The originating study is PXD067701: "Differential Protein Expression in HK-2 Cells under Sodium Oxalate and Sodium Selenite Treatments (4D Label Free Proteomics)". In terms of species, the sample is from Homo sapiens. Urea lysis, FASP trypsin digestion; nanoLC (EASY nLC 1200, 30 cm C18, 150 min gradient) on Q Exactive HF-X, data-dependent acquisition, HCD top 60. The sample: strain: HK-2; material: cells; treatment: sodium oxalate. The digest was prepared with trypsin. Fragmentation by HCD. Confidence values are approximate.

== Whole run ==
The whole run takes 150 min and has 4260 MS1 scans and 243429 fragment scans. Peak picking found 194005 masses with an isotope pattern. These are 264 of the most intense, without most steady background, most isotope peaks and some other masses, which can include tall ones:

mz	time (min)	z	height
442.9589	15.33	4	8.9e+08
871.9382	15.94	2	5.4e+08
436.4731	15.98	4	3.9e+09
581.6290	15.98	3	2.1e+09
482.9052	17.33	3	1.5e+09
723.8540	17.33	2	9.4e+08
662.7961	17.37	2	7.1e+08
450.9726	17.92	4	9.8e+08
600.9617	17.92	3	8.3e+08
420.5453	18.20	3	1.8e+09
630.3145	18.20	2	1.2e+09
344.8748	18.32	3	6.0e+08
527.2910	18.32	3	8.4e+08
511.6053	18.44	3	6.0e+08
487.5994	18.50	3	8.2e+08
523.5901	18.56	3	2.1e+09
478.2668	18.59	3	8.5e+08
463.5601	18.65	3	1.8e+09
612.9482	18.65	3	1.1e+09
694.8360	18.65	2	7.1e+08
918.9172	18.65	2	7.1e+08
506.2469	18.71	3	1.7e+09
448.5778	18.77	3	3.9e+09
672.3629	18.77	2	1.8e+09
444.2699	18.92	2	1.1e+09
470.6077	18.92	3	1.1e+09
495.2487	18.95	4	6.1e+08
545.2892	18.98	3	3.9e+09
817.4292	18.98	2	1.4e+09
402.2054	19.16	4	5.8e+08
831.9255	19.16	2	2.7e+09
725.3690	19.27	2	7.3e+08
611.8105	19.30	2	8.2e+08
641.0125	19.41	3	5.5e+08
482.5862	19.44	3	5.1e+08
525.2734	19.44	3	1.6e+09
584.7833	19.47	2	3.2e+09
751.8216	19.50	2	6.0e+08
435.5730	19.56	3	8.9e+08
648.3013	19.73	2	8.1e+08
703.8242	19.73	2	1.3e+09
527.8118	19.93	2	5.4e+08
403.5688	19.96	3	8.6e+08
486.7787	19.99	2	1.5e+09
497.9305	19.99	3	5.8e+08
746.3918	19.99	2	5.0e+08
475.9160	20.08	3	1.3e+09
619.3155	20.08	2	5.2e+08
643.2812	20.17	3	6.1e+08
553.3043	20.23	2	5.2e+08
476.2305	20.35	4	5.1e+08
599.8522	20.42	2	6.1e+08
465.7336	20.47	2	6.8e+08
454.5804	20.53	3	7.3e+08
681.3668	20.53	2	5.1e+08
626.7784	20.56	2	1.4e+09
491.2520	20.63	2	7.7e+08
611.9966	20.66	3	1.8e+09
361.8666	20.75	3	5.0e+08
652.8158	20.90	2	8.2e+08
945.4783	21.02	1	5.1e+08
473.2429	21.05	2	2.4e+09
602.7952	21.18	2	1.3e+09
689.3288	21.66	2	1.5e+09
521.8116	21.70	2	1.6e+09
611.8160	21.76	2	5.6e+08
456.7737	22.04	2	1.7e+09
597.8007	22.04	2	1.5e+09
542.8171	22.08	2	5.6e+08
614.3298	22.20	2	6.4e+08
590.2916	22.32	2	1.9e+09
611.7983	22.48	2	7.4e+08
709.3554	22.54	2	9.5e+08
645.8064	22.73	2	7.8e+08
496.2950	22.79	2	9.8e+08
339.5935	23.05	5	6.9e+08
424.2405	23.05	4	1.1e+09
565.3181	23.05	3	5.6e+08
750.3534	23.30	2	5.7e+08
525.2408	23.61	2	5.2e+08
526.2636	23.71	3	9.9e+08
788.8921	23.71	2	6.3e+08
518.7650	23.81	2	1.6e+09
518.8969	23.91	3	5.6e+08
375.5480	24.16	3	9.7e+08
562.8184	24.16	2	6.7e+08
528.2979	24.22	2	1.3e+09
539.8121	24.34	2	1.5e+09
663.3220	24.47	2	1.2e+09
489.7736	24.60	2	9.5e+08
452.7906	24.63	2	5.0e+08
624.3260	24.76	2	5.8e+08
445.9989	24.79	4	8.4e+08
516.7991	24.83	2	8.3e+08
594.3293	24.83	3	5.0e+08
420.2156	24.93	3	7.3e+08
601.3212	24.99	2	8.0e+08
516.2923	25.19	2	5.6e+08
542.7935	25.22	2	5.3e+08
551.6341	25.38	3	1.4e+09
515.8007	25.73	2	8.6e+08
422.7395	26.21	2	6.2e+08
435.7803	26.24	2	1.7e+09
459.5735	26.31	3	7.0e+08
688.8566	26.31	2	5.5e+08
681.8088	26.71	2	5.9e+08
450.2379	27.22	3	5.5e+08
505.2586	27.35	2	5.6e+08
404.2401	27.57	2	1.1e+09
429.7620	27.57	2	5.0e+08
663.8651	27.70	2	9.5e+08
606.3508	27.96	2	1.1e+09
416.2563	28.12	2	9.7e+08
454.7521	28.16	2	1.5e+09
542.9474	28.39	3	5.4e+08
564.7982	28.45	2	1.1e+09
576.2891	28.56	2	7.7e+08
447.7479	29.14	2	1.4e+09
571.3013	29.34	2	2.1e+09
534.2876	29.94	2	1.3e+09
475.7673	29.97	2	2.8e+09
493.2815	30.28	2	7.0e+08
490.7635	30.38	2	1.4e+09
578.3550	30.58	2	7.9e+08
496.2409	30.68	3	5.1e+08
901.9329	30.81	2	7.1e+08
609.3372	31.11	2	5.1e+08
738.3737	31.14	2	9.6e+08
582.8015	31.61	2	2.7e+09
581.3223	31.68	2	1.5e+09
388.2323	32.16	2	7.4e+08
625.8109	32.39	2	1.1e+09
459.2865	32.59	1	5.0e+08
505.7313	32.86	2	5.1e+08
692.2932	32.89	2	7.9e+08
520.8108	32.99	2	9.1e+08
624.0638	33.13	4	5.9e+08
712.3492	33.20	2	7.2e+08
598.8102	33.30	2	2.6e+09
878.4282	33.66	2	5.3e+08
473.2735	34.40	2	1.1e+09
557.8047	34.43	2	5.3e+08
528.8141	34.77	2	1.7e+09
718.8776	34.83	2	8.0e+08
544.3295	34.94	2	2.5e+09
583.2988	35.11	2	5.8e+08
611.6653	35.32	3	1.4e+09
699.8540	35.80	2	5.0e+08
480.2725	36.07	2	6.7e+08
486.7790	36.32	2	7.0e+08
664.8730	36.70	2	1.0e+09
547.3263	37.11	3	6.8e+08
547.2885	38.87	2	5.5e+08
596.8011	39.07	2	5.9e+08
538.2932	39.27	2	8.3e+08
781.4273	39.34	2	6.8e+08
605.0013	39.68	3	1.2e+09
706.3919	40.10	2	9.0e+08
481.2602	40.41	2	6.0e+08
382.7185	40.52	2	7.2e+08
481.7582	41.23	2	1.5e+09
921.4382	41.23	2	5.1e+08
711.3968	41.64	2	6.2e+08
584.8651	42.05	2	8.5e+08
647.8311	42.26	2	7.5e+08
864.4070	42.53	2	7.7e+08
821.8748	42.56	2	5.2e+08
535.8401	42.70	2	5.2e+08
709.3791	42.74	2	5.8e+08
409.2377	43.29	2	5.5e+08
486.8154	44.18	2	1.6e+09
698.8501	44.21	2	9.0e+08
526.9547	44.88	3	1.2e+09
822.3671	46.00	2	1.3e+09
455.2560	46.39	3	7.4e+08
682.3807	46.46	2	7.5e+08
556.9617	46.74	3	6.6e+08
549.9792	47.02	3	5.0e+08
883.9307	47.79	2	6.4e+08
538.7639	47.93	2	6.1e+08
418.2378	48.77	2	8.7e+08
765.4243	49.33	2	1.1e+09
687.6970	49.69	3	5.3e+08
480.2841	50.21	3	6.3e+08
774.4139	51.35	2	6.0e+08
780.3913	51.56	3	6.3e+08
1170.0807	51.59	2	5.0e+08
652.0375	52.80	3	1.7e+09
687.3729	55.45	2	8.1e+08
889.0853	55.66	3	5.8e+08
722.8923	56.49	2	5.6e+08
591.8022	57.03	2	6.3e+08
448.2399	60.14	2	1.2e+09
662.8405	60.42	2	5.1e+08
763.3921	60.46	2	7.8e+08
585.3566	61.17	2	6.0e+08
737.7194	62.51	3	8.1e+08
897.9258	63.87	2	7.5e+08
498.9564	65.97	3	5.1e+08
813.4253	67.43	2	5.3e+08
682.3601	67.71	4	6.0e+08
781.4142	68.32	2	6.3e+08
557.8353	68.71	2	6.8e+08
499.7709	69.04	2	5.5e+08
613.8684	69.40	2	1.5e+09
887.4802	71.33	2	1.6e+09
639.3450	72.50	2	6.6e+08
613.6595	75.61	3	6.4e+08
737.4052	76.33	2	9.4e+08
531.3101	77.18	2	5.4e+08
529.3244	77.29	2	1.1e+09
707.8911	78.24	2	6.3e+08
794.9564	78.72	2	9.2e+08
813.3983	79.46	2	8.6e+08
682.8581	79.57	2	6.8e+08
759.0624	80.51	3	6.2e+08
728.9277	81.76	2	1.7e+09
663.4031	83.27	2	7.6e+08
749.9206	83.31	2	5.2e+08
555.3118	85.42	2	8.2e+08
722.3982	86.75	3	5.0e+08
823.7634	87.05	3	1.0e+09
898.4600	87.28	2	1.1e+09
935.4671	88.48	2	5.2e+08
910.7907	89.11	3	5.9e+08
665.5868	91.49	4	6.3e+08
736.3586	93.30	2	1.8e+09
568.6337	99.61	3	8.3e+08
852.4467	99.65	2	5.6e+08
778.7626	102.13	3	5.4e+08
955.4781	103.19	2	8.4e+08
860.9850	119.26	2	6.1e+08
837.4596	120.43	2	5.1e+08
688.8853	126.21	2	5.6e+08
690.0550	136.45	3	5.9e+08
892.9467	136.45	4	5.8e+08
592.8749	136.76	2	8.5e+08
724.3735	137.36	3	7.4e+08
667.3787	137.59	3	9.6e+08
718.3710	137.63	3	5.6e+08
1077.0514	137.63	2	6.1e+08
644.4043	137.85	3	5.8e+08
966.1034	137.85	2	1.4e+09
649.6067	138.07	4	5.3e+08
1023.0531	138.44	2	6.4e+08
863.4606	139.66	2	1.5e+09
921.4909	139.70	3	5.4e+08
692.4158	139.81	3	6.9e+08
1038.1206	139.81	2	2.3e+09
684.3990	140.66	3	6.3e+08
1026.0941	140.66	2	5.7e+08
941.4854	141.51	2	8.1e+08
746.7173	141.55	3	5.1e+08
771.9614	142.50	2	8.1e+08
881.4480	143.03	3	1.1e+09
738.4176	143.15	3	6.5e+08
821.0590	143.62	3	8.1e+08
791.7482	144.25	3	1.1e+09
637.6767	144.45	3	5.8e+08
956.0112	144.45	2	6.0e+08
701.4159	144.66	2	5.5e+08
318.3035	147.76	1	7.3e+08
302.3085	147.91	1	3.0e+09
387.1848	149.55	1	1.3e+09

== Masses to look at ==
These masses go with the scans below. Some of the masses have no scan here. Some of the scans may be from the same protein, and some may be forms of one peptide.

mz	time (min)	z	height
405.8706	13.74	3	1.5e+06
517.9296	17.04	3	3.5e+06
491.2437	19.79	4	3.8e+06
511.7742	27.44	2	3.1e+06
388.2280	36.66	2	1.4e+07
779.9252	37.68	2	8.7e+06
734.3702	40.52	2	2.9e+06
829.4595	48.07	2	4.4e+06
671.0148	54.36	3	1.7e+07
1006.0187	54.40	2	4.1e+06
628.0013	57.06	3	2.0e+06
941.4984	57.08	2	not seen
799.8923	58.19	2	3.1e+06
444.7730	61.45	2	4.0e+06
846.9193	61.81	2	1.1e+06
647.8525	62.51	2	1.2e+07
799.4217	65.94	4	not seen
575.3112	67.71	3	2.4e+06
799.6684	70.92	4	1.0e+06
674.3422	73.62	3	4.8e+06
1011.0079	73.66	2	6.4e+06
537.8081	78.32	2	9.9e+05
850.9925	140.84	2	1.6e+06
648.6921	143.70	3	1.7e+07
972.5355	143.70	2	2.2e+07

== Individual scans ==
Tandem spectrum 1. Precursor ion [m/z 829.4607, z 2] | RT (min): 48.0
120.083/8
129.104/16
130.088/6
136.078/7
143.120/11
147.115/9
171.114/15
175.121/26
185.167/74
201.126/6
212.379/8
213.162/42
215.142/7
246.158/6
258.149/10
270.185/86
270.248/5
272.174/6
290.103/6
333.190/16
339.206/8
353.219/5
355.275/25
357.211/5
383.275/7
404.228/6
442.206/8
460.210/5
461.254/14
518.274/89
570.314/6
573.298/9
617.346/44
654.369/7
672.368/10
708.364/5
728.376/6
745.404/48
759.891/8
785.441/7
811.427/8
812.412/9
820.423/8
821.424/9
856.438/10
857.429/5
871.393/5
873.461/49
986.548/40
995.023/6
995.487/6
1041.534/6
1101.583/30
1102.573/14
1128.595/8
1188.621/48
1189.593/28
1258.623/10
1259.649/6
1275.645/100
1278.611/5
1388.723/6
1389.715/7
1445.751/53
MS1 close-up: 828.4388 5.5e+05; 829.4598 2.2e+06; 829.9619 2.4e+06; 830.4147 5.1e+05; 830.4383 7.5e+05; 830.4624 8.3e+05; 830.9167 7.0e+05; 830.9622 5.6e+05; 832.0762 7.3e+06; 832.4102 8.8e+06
Interpreted peaks: 175.121 -> y1, 246.158 -> y2, 333.190 -> y3, 404.228 -> y4, 461.254 -> y5, 518.274 -> y6, 617.346 -> y7, 745.404 -> y8, 873.461 -> y9, 986.548 -> y10, 1101.583 -> y11, 1188.621 -> y12, 1275.645 -> y13, 1388.723 -> y14, 1445.751 -> y15, 213.162 -> b2, 270.185 -> b3, 383.275 -> b4, 672.368 -> b7, 785.441 -> b8, 728.376 -> y8-17, 856.438 -> y9-17, 1258.623 -> y13-17, 185.167 -> a2, 355.275 -> a4, 143.120 -> int(IG-28), 171.114 -> int(IG), 201.126 -> int(LS), 258.149 -> int(GLS), 290.103 -> int(SSD), 1389.715 -> y14 13C
Sequence: VIGLSSDLQQVGGASAR
ID confidence: confident
Other candidates: none close
Protein: Eukaryotic translation initiation factor 3 subunit F (EIF3F, O00303)

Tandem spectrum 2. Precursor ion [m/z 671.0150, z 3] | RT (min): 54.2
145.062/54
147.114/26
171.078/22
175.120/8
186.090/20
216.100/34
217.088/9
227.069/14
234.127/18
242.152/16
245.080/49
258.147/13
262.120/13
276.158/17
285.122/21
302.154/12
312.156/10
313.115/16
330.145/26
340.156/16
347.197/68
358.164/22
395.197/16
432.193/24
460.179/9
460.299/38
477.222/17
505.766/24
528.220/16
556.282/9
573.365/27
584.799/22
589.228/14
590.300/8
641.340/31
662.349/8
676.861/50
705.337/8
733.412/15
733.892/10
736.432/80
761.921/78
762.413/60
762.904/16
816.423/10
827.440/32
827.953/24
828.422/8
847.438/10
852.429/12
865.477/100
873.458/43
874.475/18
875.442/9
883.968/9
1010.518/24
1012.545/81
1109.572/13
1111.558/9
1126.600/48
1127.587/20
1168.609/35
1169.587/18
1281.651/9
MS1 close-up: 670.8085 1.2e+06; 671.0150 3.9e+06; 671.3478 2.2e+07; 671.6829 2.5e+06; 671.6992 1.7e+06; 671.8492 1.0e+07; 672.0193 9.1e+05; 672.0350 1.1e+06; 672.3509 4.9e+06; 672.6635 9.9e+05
Interpreted peaks: 175.120 -> y1, 816.423 -> y7, 873.458 -> y8, 1010.518 -> y9, 505.766 -> y9^2+, 1111.558 -> y10, 556.282 -> y10^2+, 1168.609 -> y11, 584.799 -> y11^2+, 1281.651 -> y12, 641.340 -> y12^2+, 676.861 -> y13^2+, 733.412 -> y14^2+, 761.921 -> y15^2+, 827.440 -> y16^2+, 883.968 -> y17^2+, 245.080 -> b2, 358.164 -> b3, 875.442 -> y17-17^2+, 227.069 -> b2-18, 340.156 -> b3-18, 528.220 -> b5-18, 242.152 -> int(GLA), 302.154 -> int(LMG)
Sequence: EDLMGLAIGTHGSNIQQAR
ID confidence: confident
Other candidates: none close
Protein: RNA-binding protein FXR1 (FXR1, P51114)

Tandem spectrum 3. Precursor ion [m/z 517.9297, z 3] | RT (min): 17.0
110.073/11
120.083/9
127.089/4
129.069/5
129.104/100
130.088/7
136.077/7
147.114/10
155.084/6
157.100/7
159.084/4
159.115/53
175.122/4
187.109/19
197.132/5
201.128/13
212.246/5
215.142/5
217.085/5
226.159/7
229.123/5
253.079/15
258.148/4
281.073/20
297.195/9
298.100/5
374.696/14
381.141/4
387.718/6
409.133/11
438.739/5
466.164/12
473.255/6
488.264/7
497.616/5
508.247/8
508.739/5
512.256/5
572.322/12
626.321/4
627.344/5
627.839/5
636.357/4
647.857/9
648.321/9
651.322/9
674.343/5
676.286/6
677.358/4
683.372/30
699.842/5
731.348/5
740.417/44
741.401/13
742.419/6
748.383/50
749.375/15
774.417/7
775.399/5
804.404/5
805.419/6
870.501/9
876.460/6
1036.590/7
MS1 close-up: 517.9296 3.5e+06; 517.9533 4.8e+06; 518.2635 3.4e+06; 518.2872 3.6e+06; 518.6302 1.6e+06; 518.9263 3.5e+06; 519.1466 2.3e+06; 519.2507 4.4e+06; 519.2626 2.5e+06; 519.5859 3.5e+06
Interpreted peaks: 175.122 -> y1, 488.264 -> y4, 651.322 -> y5, 748.383 -> y6, 374.696 -> y6^2+, 876.460 -> y7, 438.739 -> y7^2+, 572.322 -> y10^2+, 636.357 -> y11^2+, 281.073 -> b2, 409.133 -> b3, 466.164 -> b4, 676.286 -> b6, 804.404 -> b7, 731.348 -> y6-17, 627.839 -> y11-17^2+, 253.079 -> a2, 381.141 -> a3, 512.256 -> p-17^3+, 110.073 -> immonium H, 136.077 -> immonium Y
Sequence: C[+39.9949]HQGPIKPYQQGR
ID confidence: likely
Other candidates: none close
Protein: Nuclear pore complex protein Nup153 (NUP153, P49790), if the peptide is right

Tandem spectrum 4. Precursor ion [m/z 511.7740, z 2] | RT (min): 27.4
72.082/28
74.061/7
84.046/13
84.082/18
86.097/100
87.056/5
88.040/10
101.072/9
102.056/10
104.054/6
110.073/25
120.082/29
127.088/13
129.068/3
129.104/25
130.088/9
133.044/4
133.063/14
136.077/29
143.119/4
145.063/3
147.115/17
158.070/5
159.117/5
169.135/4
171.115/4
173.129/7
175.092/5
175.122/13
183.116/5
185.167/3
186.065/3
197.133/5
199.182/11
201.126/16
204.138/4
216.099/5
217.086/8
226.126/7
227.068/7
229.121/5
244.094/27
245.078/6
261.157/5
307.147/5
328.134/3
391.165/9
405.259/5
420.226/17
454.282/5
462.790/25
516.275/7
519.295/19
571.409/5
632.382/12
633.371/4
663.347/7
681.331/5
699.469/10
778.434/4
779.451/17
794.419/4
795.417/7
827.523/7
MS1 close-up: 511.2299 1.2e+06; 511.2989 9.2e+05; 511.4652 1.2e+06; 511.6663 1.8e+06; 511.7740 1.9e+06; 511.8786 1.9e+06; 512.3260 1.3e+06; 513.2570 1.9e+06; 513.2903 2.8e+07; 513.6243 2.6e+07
Interpreted peaks: 175.122 -> y1, 420.226 -> y4, 519.295 -> y5, 632.382 -> y6, 779.451 -> y7, 244.094 -> b2, 391.165 -> b3, 227.068 -> b2-17, 88.040 -> a1, 216.099 -> a2, 72.082 -> immonium V, 74.061 -> immonium T, 84.046 -> immonium Q-17, 86.097 -> immonium L/I, 101.072 -> immonium Q, 120.082 -> immonium F
Sequence: DQFLVGTSR
ID confidence: confident
Other candidates: none close
Protein: Echinoderm microtubule-associated protein-like 4 (EML4, Q9HC35)

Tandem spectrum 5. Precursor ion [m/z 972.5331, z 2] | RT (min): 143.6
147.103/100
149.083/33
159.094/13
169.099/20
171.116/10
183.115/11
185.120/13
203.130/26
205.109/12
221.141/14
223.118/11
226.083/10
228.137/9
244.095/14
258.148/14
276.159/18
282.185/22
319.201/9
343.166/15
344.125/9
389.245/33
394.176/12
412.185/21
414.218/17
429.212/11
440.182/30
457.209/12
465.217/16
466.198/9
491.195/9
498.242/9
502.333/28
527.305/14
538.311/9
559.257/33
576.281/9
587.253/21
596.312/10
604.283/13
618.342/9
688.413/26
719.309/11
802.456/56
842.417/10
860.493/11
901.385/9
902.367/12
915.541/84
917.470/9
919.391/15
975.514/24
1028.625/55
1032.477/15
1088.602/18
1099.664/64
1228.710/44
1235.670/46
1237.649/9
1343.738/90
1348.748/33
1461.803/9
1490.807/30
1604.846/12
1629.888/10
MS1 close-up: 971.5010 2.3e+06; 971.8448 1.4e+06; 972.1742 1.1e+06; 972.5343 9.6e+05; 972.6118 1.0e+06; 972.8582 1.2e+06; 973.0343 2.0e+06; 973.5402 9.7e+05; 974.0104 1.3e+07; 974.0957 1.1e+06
Interpreted peaks: 319.201 -> y3, 618.342 -> y6, 860.493 -> y8, 975.514 -> y9, 1088.602 -> y10, 1235.670 -> y11, 1348.748 -> y12, 1461.803 -> y13, 1629.888 -> y15, 244.095 -> b2, 412.185 -> b4, 596.312 -> b6, 226.083 -> b2-18, 394.176 -> b4-18, 465.217 -> b5-18, 466.198 -> b5-17
Sequence: ENAPAIIFIDEIDAIATK
ID confidence: confident
Other candidates: none close
Protein: 26S proteasome regulatory subunit 6B (PSMC4, P43686)

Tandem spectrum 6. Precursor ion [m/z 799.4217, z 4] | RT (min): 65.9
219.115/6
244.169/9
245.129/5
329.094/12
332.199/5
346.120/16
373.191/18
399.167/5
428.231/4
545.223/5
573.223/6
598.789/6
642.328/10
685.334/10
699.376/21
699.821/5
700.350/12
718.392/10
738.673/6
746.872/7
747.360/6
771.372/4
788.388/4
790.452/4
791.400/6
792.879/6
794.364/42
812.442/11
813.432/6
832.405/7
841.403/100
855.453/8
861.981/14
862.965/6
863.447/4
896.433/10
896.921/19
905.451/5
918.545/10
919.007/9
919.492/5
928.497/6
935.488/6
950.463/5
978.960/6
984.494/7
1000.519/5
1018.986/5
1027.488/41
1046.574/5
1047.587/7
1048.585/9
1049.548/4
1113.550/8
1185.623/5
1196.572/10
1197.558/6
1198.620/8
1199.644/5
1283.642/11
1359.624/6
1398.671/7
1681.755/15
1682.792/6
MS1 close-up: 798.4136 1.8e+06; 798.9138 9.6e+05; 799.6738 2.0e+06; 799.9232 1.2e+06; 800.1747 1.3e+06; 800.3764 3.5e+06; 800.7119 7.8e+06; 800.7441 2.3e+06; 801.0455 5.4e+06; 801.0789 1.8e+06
Interpreted peaks: 244.169 -> y2, 699.376 -> y7, 935.488 -> y9, 1048.585 -> y10, 1185.623 -> y11, 718.392 -> y13^2+, 812.442 -> y15^2+, 861.981 -> y16^2+, 1198.620 -> y22^2+, 219.115 -> b2, 332.199 -> b3, 896.433 -> b8, 1196.572 -> b11, 598.789 -> b11^2+, 1359.624 -> b12, 984.494 -> b27^3+, 950.463 -> b9-17, 373.191 -> int(LMQ)
Sequence: AFLMQHAPANDYLVTSHIHLHVPEGATPK
ID confidence: confident
Other candidates: none close
Protein: Lon protease homolog, mitochondrial (LONP1, P36776)
Probable co-eluting peptide: QGC[+57.0215]PFQPWDGLEEHSQALSGR/3 at m/z 800.38, with 346.120 -> b3, 855.453 -> y8, 1283.642 -> y12, 1398.671 -> y13

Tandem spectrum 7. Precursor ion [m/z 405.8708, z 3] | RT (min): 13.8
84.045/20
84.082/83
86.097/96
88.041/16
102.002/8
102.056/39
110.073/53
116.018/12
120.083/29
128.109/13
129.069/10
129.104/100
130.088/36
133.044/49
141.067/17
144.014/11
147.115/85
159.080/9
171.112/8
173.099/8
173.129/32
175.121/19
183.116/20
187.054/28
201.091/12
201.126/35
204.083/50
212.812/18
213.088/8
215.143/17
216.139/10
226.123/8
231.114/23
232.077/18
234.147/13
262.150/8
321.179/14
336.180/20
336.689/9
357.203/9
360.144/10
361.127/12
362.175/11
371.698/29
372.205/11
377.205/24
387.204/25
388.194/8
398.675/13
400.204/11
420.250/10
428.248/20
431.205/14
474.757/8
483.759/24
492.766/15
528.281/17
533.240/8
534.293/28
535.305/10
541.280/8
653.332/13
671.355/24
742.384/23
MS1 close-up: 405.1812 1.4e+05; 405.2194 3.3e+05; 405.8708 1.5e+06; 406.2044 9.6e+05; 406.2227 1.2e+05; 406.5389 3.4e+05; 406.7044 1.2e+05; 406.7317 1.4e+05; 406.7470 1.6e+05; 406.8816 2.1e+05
Interpreted peaks: 147.115 -> y1, 234.147 -> y2, 321.179 -> y3, 420.250 -> y4, 534.293 -> y5, 671.355 -> y6, 336.180 -> y6^2+, 742.384 -> y7, 371.698 -> y7^2+, 428.248 -> y8^2+, 492.766 -> y9^2+, 528.281 -> y10^2+, 232.077 -> b2, 361.127 -> b3, 398.675 -> b7^2+, 129.104 -> y1-18, 130.088 -> y1-17, 216.139 -> y2-18, 653.332 -> y6-18, 483.759 -> y9-18^2+, 133.044 -> a1, 204.083 -> a2, 84.045 -> immonium E-18, 84.082 -> immonium K-17, 86.097 -> immonium L/I, 102.056 -> immonium E, 110.073 -> immonium H
Sequence: C[+57.0215]AEIAHNVSSK
ID confidence: confident
Other candidates: none close
Protein: Large ribosomal subunit protein eL32 (RPL32, P62910)

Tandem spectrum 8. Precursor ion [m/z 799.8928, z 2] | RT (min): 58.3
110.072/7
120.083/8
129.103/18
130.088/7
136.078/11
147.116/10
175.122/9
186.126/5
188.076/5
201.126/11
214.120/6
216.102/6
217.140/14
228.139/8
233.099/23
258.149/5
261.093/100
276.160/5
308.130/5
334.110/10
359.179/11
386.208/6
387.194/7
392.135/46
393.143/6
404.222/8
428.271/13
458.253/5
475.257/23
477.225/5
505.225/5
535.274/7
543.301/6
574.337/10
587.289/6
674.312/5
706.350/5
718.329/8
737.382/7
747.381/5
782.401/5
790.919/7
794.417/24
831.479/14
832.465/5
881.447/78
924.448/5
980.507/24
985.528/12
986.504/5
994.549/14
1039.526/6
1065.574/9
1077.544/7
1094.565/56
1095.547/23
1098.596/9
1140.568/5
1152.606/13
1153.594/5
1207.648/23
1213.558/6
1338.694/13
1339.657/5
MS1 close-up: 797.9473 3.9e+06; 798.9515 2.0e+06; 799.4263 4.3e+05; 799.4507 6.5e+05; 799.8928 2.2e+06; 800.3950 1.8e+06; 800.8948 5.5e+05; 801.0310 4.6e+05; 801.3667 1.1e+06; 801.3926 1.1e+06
Interpreted peaks: 147.116 -> y1, 276.160 -> y2, 404.222 -> y3, 475.257 -> y4, 574.337 -> y5, 737.382 -> y6, 794.417 -> y7, 881.447 -> y8, 980.507 -> y9, 1094.565 -> y10, 1207.648 -> y11, 1338.694 -> y12, 261.093 -> b2, 392.135 -> b3, 505.225 -> b4, 718.329 -> b6, 129.103 -> y1-18, 130.088 -> y1-17, 258.149 -> y2-18, 386.208 -> y3-18, 387.194 -> y3-17, 1077.544 -> y10-17, 233.099 -> a2, 477.225 -> a4, 186.126 -> int(NV-28), 214.120 -> int(NV), 228.139 -> int(IN), 308.130 -> int(SGY), 359.179 -> int(MIN), 458.253 -> int(MINV), 136.078 -> immonium Y
Sequence: MEMINVSGYVAQEK
ID confidence: confident
Other candidates: none close
Protein: Lon protease homolog, mitochondrial (LONP1, P36776)

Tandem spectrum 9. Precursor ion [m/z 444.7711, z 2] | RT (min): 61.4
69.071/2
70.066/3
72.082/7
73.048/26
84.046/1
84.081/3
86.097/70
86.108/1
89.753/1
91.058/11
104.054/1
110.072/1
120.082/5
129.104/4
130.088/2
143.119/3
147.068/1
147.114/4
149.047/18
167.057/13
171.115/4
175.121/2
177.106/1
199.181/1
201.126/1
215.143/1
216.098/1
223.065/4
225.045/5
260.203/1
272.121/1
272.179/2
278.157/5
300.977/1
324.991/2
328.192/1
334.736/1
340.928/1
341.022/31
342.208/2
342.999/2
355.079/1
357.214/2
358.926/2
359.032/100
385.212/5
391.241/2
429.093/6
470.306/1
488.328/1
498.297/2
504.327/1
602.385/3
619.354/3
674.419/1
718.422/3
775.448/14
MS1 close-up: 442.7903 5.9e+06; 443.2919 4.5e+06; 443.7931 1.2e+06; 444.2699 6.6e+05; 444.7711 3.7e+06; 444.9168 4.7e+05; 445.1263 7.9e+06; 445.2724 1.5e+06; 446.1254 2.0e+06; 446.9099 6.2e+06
Interpreted peaks: 147.114 -> y1, 278.157 -> y2, 391.241 -> y3, 504.327 -> y4, 619.354 -> y5, 718.422 -> y6, 775.448 -> y7, 171.115 -> b2, 385.212 -> b4, 498.297 -> b5, 129.104 -> y1-18, 130.088 -> y1-17, 143.119 -> a2, 357.214 -> a4, 328.192 -> int(VDL), 342.208 -> int(DLI), 72.082 -> immonium V, 84.081 -> immonium K-17, 86.097 -> immonium L/I, 104.054 -> immonium M
Sequence: IGVDLIMK
ID confidence: confident
Other candidates: none close
Protein: Eukaryotic translation initiation factor 3 subunit F (EIF3F, O00303)

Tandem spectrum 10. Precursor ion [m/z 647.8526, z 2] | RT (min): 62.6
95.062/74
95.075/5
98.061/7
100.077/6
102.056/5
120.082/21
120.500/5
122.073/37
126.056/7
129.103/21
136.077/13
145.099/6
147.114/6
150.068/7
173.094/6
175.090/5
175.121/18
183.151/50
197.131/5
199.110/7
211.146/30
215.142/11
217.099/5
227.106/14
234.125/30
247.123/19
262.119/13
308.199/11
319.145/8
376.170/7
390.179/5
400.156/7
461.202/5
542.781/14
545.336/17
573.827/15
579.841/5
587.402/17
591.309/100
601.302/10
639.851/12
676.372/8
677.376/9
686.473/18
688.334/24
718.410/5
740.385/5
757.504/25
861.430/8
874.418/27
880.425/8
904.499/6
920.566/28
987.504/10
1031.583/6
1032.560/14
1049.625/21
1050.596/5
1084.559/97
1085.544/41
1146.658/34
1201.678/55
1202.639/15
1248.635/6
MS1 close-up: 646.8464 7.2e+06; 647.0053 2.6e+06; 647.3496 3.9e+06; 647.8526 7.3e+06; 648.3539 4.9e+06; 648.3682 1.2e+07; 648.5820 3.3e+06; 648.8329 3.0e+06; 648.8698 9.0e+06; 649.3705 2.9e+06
Interpreted peaks: 175.121 -> y1, 601.302 -> y5, 688.334 -> y6, 874.418 -> y7, 987.504 -> y8, 1084.559 -> y9, 542.781 -> y9^2+, 591.309 -> y10^2+, 211.146 -> b2, 308.199 -> b3, 183.151 -> a2, 102.056 -> immonium E
Sequence: LPPLWSPEAER
ID confidence: confident
Other candidates: none close
Protein: Nuclear pore complex protein Nup153 (NUP153, P49790)

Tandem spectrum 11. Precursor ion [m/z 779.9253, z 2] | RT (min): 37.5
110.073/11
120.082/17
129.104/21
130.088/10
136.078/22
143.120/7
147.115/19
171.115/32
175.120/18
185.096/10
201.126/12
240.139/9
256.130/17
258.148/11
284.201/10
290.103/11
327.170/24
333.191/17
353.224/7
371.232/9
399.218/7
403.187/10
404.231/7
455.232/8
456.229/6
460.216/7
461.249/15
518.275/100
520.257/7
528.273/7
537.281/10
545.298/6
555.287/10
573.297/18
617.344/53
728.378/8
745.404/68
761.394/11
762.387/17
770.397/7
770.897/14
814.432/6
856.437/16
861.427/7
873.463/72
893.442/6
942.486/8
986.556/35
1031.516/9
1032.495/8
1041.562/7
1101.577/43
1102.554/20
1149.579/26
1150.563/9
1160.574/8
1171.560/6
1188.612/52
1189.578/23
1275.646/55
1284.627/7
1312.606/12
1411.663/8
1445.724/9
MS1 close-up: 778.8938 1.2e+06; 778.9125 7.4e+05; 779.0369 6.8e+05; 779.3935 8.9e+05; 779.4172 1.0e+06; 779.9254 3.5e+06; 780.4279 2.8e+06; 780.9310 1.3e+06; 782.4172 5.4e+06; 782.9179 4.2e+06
Against scan 1, the neutral mass is about 99.07 Da lighter. Shared peaks include that scan's y6, y7, y8, y9, y10, y11, y12 and y13. Moved by the same mass: scan 1's b3 to 171.115 (b2 here), b4 to 284.201 (b3 here), b7 to 573.297 (b6 here).
Interpreted peaks: 175.120 -> y1, 333.191 -> y3, 404.231 -> y4, 461.249 -> y5, 518.275 -> y6, 617.344 -> y7, 745.404 -> y8, 873.463 -> y9, 986.556 -> y10, 1101.577 -> y11, 1188.612 -> y12, 1275.646 -> y13, 171.115 -> b2, 284.201 -> b3, 371.232 -> b4, 573.297 -> b6, 814.432 -> b8, 942.486 -> b9, 1041.562 -> b10, 728.378 -> y8-17, 856.437 -> y9-17, 353.224 -> b4-18, 555.287 -> b6-18, 143.120 -> a2, 545.298 -> a6, 201.126 -> int(LS), 240.139 -> int(GLS-18), 258.148 -> int(GLS), 290.103 -> int(SSD), 403.187 -> int(LSSD)
Sequence: IGLSSDLQQVGGASAR
ID confidence: confident
Other candidates: none close
Protein: Eukaryotic translation initiation factor 3 subunit F (EIF3F, O00303)

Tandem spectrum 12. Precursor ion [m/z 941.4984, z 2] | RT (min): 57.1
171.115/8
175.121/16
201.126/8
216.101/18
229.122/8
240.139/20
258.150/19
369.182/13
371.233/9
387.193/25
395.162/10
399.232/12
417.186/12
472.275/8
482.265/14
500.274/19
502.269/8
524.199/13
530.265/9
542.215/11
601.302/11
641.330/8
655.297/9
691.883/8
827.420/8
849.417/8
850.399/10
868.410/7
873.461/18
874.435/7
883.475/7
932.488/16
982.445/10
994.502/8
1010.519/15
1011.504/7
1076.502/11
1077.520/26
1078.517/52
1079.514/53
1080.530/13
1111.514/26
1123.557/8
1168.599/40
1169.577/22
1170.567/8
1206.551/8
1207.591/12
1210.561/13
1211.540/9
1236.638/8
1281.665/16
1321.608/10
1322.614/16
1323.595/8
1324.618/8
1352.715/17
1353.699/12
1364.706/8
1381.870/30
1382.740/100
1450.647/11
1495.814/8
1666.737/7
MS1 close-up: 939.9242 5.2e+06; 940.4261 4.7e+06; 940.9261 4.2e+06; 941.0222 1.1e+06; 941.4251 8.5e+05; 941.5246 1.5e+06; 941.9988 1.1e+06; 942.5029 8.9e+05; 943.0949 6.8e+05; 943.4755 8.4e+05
Compared with scan 2, the neutral mass is about 129.04 Da lighter. Recurring here: that scan's y1, y8, y9, y11, y12, y12^2+ and y16^2+. Shifted by that mass: that scan's b3 to 229.122 (b2 here).
Interpreted peaks: 175.121 -> y1, 502.269 -> y4, 873.461 -> y8, 1010.519 -> y9, 1168.599 -> y11, 1281.665 -> y12, 641.330 -> y12^2+, 1352.715 -> y13, 827.420 -> y16^2+, 229.122 -> b2, 417.186 -> b4, 530.265 -> b5, 601.302 -> b6, 201.126 -> a2, 932.488 -> p-18^2+
Sequence: DLMGLAIGTHGSNIQQAR
ID confidence: confident
Other candidates: none close
Protein: RNA-binding protein FXR1 (FXR1, P51114)

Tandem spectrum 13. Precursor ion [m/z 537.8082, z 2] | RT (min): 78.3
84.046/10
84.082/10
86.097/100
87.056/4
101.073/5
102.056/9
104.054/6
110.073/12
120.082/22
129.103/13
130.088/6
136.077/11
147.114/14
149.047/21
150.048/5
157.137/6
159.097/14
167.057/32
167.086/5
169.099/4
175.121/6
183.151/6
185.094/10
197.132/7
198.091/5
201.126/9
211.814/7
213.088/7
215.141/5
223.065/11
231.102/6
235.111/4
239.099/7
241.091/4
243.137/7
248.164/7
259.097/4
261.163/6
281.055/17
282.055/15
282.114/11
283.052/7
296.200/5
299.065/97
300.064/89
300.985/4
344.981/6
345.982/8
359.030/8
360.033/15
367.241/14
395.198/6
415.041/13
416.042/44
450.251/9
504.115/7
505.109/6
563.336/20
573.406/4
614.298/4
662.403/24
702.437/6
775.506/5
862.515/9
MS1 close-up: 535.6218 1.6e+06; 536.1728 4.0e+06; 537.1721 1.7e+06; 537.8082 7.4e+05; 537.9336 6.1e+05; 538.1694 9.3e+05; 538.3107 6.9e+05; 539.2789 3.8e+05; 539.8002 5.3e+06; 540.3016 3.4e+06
Interpreted peaks: 175.121 -> y1, 450.251 -> y4, 563.336 -> y5, 662.403 -> y6, 862.515 -> y8, 213.088 -> b2, 282.114 -> b3-18, 395.198 -> b4-18, 185.094 -> a2, 86.097 -> immonium L/I, 120.082 -> immonium F
Sequence: DPSLVIAFGR
ID confidence: likely
Other candidates: none close
Protein: Lysosome-associated membrane glycoprotein 1 (LAMP1, P11279), if the peptide is right

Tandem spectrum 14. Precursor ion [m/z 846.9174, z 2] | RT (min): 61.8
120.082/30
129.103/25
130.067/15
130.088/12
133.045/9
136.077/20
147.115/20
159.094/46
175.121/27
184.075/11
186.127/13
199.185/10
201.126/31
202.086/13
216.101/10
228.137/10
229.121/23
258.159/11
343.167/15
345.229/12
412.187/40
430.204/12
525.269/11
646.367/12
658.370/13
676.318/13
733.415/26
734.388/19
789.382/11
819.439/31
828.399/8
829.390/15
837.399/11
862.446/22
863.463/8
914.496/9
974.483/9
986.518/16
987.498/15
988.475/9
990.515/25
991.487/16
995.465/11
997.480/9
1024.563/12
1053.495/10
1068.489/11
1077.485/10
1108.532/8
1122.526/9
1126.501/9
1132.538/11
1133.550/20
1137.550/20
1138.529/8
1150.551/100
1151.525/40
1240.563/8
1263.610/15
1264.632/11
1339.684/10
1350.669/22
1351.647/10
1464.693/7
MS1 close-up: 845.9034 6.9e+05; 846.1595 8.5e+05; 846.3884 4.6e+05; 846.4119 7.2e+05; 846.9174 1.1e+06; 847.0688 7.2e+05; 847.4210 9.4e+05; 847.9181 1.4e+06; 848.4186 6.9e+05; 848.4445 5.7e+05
Interpreted peaks: 175.121 -> y1, 345.229 -> y3, 646.367 -> y6, 733.415 -> y7, 862.446 -> y8, 990.515 -> y9, 1150.551 -> y10, 1263.610 -> y11, 1350.669 -> y12, 1464.693 -> y13, 789.382 -> y14^2+, 229.121 -> b2, 343.167 -> b3, 430.204 -> b4, 1132.538 -> y10-18, 412.187 -> b4-18, 525.269 -> b5-18, 201.126 -> a2, 133.045 -> immonium C(cam)
Sequence: DINSIC[+57.0215]QESGMLAVR
ID confidence: confident
Other candidates: none close
Protein: 26S proteasome regulatory subunit 6B (PSMC4, P43686)

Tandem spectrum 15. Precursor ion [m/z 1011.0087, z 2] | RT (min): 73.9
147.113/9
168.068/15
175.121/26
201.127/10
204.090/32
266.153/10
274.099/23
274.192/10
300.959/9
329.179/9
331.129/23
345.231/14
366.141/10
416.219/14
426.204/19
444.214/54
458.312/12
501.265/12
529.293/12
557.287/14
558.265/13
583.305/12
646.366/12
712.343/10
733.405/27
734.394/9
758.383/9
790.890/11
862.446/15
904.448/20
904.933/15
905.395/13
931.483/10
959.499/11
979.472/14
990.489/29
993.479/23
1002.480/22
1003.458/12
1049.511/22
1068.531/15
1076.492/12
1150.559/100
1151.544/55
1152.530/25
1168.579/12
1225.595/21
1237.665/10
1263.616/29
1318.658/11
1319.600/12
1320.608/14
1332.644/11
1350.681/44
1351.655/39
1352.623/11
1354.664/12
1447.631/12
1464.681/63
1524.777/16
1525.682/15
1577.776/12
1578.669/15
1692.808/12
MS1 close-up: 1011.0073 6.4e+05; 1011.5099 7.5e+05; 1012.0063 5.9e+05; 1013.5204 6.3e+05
Compared with scan 14, the neutral mass is about 328.18 Da heavier. Recurring here: that scan's y1, y3, y6, y7, y8, y11 and y13.
Interpreted peaks: 175.121 -> y1, 274.192 -> y2, 345.231 -> y3, 458.312 -> y4, 646.366 -> y6, 733.405 -> y7, 862.446 -> y8, 990.489 -> y9, 1263.616 -> y11, 1464.681 -> y13, 1577.776 -> y14, 1692.808 -> y15, 201.127 -> b2, 329.179 -> b4, 444.214 -> b5, 557.287 -> b6, 1332.644 -> y12-18, 426.204 -> b5-18, 1002.480 -> p-17^2+
Sequence: ISGADINSIC[+57.0215]QESGMLAVR
ID confidence: confident
Other candidates: none close
Protein: 26S proteasome regulatory subunit 6B (PSMC4, P43686)

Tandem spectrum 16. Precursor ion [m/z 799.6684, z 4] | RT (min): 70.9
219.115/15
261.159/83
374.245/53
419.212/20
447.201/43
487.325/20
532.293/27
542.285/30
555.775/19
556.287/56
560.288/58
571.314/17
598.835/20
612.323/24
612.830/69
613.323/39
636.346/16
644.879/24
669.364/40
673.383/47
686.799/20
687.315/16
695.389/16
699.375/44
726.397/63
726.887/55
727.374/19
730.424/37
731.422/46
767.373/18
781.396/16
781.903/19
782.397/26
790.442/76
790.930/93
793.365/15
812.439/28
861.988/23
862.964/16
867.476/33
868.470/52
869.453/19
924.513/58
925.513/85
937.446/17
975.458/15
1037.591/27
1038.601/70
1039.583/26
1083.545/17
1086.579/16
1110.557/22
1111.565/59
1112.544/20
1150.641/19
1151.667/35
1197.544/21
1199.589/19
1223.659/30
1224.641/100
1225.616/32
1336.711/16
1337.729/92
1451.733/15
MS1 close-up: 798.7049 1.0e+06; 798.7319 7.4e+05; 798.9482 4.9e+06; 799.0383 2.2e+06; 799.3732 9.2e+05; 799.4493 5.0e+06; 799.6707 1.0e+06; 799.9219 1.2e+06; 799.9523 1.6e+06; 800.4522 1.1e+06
Interpreted peaks: 699.375 -> y7, 812.439 -> y15^2+, 861.988 -> y16^2+, 781.903 -> y28^4+, 219.115 -> b2, 1197.544 -> b11, 1199.589 -> b21^2+, 1225.616 -> y23-18^2+, 781.396 -> b7-18
Sequence: AFLMQHAPAN[+0.9840]DYLVTSHIHLHVPEGATPK
ID confidence: possible
Other candidates: AFLMQ[+0.9840]HAPANDYLVTSHIHLHVPEGATPK (unlikely)
Protein: Lon protease homolog, mitochondrial (LONP1, P36776), if the peptide is right

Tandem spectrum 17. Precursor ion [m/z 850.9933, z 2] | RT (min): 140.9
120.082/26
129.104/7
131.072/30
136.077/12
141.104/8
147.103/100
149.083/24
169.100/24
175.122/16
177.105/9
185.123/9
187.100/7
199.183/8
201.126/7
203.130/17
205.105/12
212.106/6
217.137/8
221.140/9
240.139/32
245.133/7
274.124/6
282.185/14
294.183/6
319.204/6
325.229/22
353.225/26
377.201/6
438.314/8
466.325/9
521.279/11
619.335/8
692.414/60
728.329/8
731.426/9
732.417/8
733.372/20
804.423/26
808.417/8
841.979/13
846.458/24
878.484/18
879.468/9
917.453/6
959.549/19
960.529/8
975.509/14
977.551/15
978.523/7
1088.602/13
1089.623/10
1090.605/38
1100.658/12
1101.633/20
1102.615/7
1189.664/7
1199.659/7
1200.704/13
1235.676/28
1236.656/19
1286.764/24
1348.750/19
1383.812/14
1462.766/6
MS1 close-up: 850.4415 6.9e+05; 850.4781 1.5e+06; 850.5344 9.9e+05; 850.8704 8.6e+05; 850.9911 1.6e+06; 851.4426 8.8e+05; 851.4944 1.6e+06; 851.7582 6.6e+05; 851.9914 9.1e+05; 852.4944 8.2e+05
Against scan 5, the neutral mass is about 243.08 Da lighter. Recurring here: scan 5's y3, y9, y10, y11 and y12. Shifted by that mass: scan 5's b4 to 169.100 (b2 here), b6 to 353.225 (b4 here).
Interpreted peaks: 319.204 -> y3, 975.509 -> y9, 1088.602 -> y10, 1235.676 -> y11, 1348.750 -> y12, 731.426 -> y13^2+, 169.100 -> b2, 240.139 -> b3, 353.225 -> b4, 129.104 -> y1-18, 141.104 -> a2, 325.229 -> a4, 841.979 -> p-18^2+, 282.185 -> int(PAI), 120.082 -> immonium F
Sequence: APAIIFIDEIDAIATK
ID confidence: confident
Other candidates: none close
Protein: 26S proteasome regulatory subunit 6B (PSMC4, P43686)

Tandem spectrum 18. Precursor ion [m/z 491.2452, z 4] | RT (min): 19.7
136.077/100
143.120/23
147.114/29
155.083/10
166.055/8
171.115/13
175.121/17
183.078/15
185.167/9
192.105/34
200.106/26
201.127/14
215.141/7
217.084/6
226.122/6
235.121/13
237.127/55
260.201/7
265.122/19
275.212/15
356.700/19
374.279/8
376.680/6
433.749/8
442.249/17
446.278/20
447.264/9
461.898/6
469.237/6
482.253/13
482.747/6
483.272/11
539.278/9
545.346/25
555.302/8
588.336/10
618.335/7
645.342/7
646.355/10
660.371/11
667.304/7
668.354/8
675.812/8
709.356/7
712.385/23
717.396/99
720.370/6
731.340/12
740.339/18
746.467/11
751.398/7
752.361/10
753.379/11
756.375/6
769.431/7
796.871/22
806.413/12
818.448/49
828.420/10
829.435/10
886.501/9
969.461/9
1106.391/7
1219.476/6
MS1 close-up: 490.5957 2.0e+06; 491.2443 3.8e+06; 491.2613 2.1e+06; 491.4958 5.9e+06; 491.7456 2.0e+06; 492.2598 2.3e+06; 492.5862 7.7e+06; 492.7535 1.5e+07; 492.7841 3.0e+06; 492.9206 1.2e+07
Interpreted peaks: 147.114 -> y1, 275.212 -> y2, 374.279 -> y3, 618.335 -> y5, 806.413 -> y7, 969.461 -> y8, 675.812 -> y11^2+, 740.339 -> y12^2+, 796.871 -> y13^2+, 200.106 -> b2, 667.304 -> y11-17^2+, 731.340 -> y12-18^2+, 183.078 -> b2-17, 136.077 -> immonium Y
Sequence: AQAVLEEDHYGMEDVKK
ID confidence: confident
Other candidates: none close
Protein: Lon protease homolog, mitochondrial (LONP1, P36776)

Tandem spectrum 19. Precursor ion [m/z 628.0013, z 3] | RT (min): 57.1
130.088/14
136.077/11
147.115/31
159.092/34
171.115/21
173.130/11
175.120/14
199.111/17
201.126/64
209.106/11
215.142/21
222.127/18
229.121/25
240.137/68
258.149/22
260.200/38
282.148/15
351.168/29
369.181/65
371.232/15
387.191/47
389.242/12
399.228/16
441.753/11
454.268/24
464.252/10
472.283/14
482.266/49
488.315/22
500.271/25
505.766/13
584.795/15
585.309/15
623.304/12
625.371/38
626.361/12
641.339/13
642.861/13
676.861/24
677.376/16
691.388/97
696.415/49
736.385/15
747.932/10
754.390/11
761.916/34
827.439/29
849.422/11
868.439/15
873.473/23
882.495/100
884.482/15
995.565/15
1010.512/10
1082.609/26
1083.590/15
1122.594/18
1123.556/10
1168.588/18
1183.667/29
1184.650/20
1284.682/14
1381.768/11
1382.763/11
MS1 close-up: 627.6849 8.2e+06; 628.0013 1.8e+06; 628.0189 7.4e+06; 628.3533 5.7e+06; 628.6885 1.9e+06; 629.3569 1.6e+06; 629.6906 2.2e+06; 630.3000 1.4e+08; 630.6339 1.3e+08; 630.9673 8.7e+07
The same neutral mass as scan 12, at another charge and at about the same time. The peaks in common include that scan's b2, y1, y8, y9, y11, y12^2+ and y16^2+.
Interpreted peaks: 175.120 -> y1, 873.473 -> y8, 1010.512 -> y9, 505.766 -> y9^2+, 1168.588 -> y11, 584.795 -> y11^2+, 641.339 -> y12^2+, 676.861 -> y13^2+, 761.916 -> y15^2+, 827.439 -> y16^2+, 229.121 -> b2, 201.126 -> a2
Sequence: DLMGLAIGTHGSNIQQAR
ID confidence: probable
Other candidates: none close
Protein: RNA-binding protein FXR1 (FXR1, P51114)

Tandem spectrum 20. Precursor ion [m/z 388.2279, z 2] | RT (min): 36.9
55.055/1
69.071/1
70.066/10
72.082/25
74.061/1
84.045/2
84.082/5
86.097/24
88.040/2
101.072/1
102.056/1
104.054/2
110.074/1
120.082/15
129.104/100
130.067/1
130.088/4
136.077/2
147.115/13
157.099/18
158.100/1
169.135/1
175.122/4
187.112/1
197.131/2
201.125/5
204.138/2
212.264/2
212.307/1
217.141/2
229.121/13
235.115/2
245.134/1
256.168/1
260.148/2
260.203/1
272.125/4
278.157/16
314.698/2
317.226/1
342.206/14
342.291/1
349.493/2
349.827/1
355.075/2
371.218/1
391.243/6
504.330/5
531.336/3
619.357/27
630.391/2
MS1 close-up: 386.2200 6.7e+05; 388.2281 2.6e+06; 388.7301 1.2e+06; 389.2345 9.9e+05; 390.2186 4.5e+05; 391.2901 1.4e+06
Against scan 9, this peptide measures about 113.09 Da lighter. The peaks in common include that scan's y1, y2, y3, y4 and y5. Shifted by that mass: scan 9's b4 to 272.125 (b3 here).
Interpreted peaks: 147.115 -> y1, 278.157 -> y2, 391.243 -> y3, 504.330 -> y4, 619.357 -> y5, 157.099 -> b2, 272.125 -> b3, 130.088 -> y1-17, 260.148 -> y2-18, 129.104 -> a2, 201.125 -> int(DL-28), 217.141 -> int(IM-28), 229.121 -> int(DL), 245.134 -> int(IM), 342.206 -> int(DLI), 72.082 -> immonium V, 84.082 -> immonium K-17, 86.097 -> immonium L/I, 88.040 -> immonium D, 104.054 -> immonium M
Sequence: GVDLIMK
ID confidence: likely
Other candidates: GVDLLMK (unlikely)
Protein: Eukaryotic translation initiation factor 3 subunit F (EIF3F, O00303) (or a close relative)

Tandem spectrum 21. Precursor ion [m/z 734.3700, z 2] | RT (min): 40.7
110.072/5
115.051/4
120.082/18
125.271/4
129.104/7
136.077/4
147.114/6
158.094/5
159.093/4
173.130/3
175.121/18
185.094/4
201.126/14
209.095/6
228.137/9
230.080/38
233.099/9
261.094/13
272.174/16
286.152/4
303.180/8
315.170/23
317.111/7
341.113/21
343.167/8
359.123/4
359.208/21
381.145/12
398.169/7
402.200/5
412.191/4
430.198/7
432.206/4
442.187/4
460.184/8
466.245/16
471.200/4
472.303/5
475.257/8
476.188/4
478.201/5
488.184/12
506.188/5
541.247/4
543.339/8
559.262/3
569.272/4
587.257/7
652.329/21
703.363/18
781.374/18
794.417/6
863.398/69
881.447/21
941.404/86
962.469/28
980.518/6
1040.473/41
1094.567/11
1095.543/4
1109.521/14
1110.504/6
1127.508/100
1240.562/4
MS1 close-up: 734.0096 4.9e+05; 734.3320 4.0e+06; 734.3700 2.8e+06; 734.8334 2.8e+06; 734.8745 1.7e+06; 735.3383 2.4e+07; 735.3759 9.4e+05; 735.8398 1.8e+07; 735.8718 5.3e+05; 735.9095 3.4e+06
Relative to scan 8, this peptide measures about 131.05 Da lighter. The peaks in common include scan 8's y1, y4, y7, y8, y9 and y10. Shifted by that mass: scan 8's b3 to 261.094 (b2 here).
Interpreted peaks: 147.114 -> y1, 475.257 -> y4, 794.417 -> y7, 881.447 -> y8, 980.518 -> y9, 1094.567 -> y10, 261.094 -> b2, 129.104 -> y1-18, 471.200 -> b4-17, 233.099 -> a2, 136.077 -> immonium Y
Sequence: EMINVSGYVAQEK
ID confidence: probable
Other candidates: none close
Protein: Lon protease homolog, mitochondrial (LONP1, P36776)

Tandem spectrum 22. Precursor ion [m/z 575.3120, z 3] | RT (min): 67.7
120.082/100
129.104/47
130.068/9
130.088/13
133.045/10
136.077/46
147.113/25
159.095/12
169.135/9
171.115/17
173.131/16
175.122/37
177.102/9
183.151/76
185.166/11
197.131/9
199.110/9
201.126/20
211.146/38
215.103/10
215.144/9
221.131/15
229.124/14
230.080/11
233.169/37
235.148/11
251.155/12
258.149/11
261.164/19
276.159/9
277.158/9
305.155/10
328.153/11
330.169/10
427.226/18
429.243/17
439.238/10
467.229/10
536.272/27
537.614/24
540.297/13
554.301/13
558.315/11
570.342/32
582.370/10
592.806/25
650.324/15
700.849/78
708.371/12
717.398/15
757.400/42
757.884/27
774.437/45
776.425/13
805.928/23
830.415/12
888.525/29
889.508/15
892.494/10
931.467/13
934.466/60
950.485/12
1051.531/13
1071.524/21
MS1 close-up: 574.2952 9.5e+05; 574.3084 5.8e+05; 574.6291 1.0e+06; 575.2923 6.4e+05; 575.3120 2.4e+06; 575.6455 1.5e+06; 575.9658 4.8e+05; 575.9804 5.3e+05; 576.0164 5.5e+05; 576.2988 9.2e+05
Interpreted peaks: 175.122 -> y1, 570.342 -> y6, 774.437 -> y8, 934.466 -> y9, 1071.524 -> y10, 536.272 -> y10^2+, 592.806 -> y11^2+, 650.324 -> y12^2+, 700.849 -> y13^2+, 537.614 -> y15^3+, 211.146 -> b2, 950.485 -> b8, 277.158 -> y6-17^2+, 757.400 -> y8-17, 183.151 -> a2, 251.155 -> int(LH), 330.169 -> int(ITD), 427.226 -> int(PITD), 467.229 -> int(TDLH), 120.082 -> immonium F, 133.045 -> immonium C(cam)
Sequence: LPITDLHC[+57.0215]GFGGPLAR
ID confidence: confident
Other candidates: none close
Protein: WD repeat-containing protein 18 (WDR18, Q9BV38)

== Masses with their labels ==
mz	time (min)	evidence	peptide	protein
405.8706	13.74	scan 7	C[+57.0215]AEIAHNVSSK	RPL32
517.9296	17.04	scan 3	C[+39.9949]HQGPIKPYQQGR (uncertain)	NUP153, if the peptide is right
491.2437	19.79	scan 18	AQAVLEEDHYGMEDVKK	LONP1
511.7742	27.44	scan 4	DQFLVGTSR	EML4
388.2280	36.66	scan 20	GVDLIMK (I or L uncertain)	EIF3F (or a close relative)
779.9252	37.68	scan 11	IGLSSDLQQVGGASAR	EIF3F
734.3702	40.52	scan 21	EMINVSGYVAQEK	LONP1
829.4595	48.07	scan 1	VIGLSSDLQQVGGASAR	EIF3F
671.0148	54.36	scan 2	EDLMGLAIGTHGSNIQQAR	FXR1
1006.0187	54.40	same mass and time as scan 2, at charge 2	EDLMGLAIGTHGSNIQQAR	FXR1
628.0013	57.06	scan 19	DLMGLAIGTHGSNIQQAR	FXR1
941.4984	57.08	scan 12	DLMGLAIGTHGSNIQQAR	FXR1
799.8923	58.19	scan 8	MEMINVSGYVAQEK	LONP1
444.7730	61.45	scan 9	IGVDLIMK	EIF3F
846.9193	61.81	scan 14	DINSIC[+57.0215]QESGMLAVR	PSMC4
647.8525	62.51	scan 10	LPPLWSPEAER	NUP153
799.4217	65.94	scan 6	AFLMQHAPANDYLVTSHIHLHVPEGATPK	LONP1
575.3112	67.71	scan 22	LPITDLHC[+57.0215]GFGGPLAR	WDR18
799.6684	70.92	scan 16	AFLMQHAPAN[+0.9840]DYLVTSHIHLHVPEGATPK (only a guess)	LONP1, if the peptide is right
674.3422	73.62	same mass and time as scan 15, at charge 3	ISGADINSIC[+57.0215]QESGMLAVR	PSMC4
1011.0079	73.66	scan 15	ISGADINSIC[+57.0215]QESGMLAVR	PSMC4
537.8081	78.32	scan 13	DPSLVIAFGR (uncertain)	LAMP1, if the peptide is right
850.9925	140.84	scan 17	APAIIFIDEIDAIATK	PSMC4
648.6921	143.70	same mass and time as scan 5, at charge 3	ENAPAIIFIDEIDAIATK	PSMC4
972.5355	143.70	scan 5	ENAPAIIFIDEIDAIATK	PSMC4

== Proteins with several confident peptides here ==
- Scans 1, 9, 11 and 20: 4 peptides of Eukaryotic translation initiation factor 3 subunit F (EIF3F, O00303). These scans cover residues 247-254 and 262-278 of its 357 residues. 1 of the peptides could also come from a close relative.
- Scans 2, 12 and 19: 2 peptides of RNA-binding protein FXR1 (FXR1, P51114). These scans cover residues 227-245 of its 621 residues.
- Scans 5, 14, 15 and 17: 4 peptides of 26S proteasome regulatory subunit 6B (PSMC4, P43686). These scans cover residues 256-273 and 370-388 of its 418 residues.
- Scans 6, 8, 18 and 21: 4 peptides of Lon protease homolog, mitochondrial (LONP1, P36776). These scans cover residues 483-499, 653-666 and 823-851 of its 959 residues. Scan 16 may belong here too.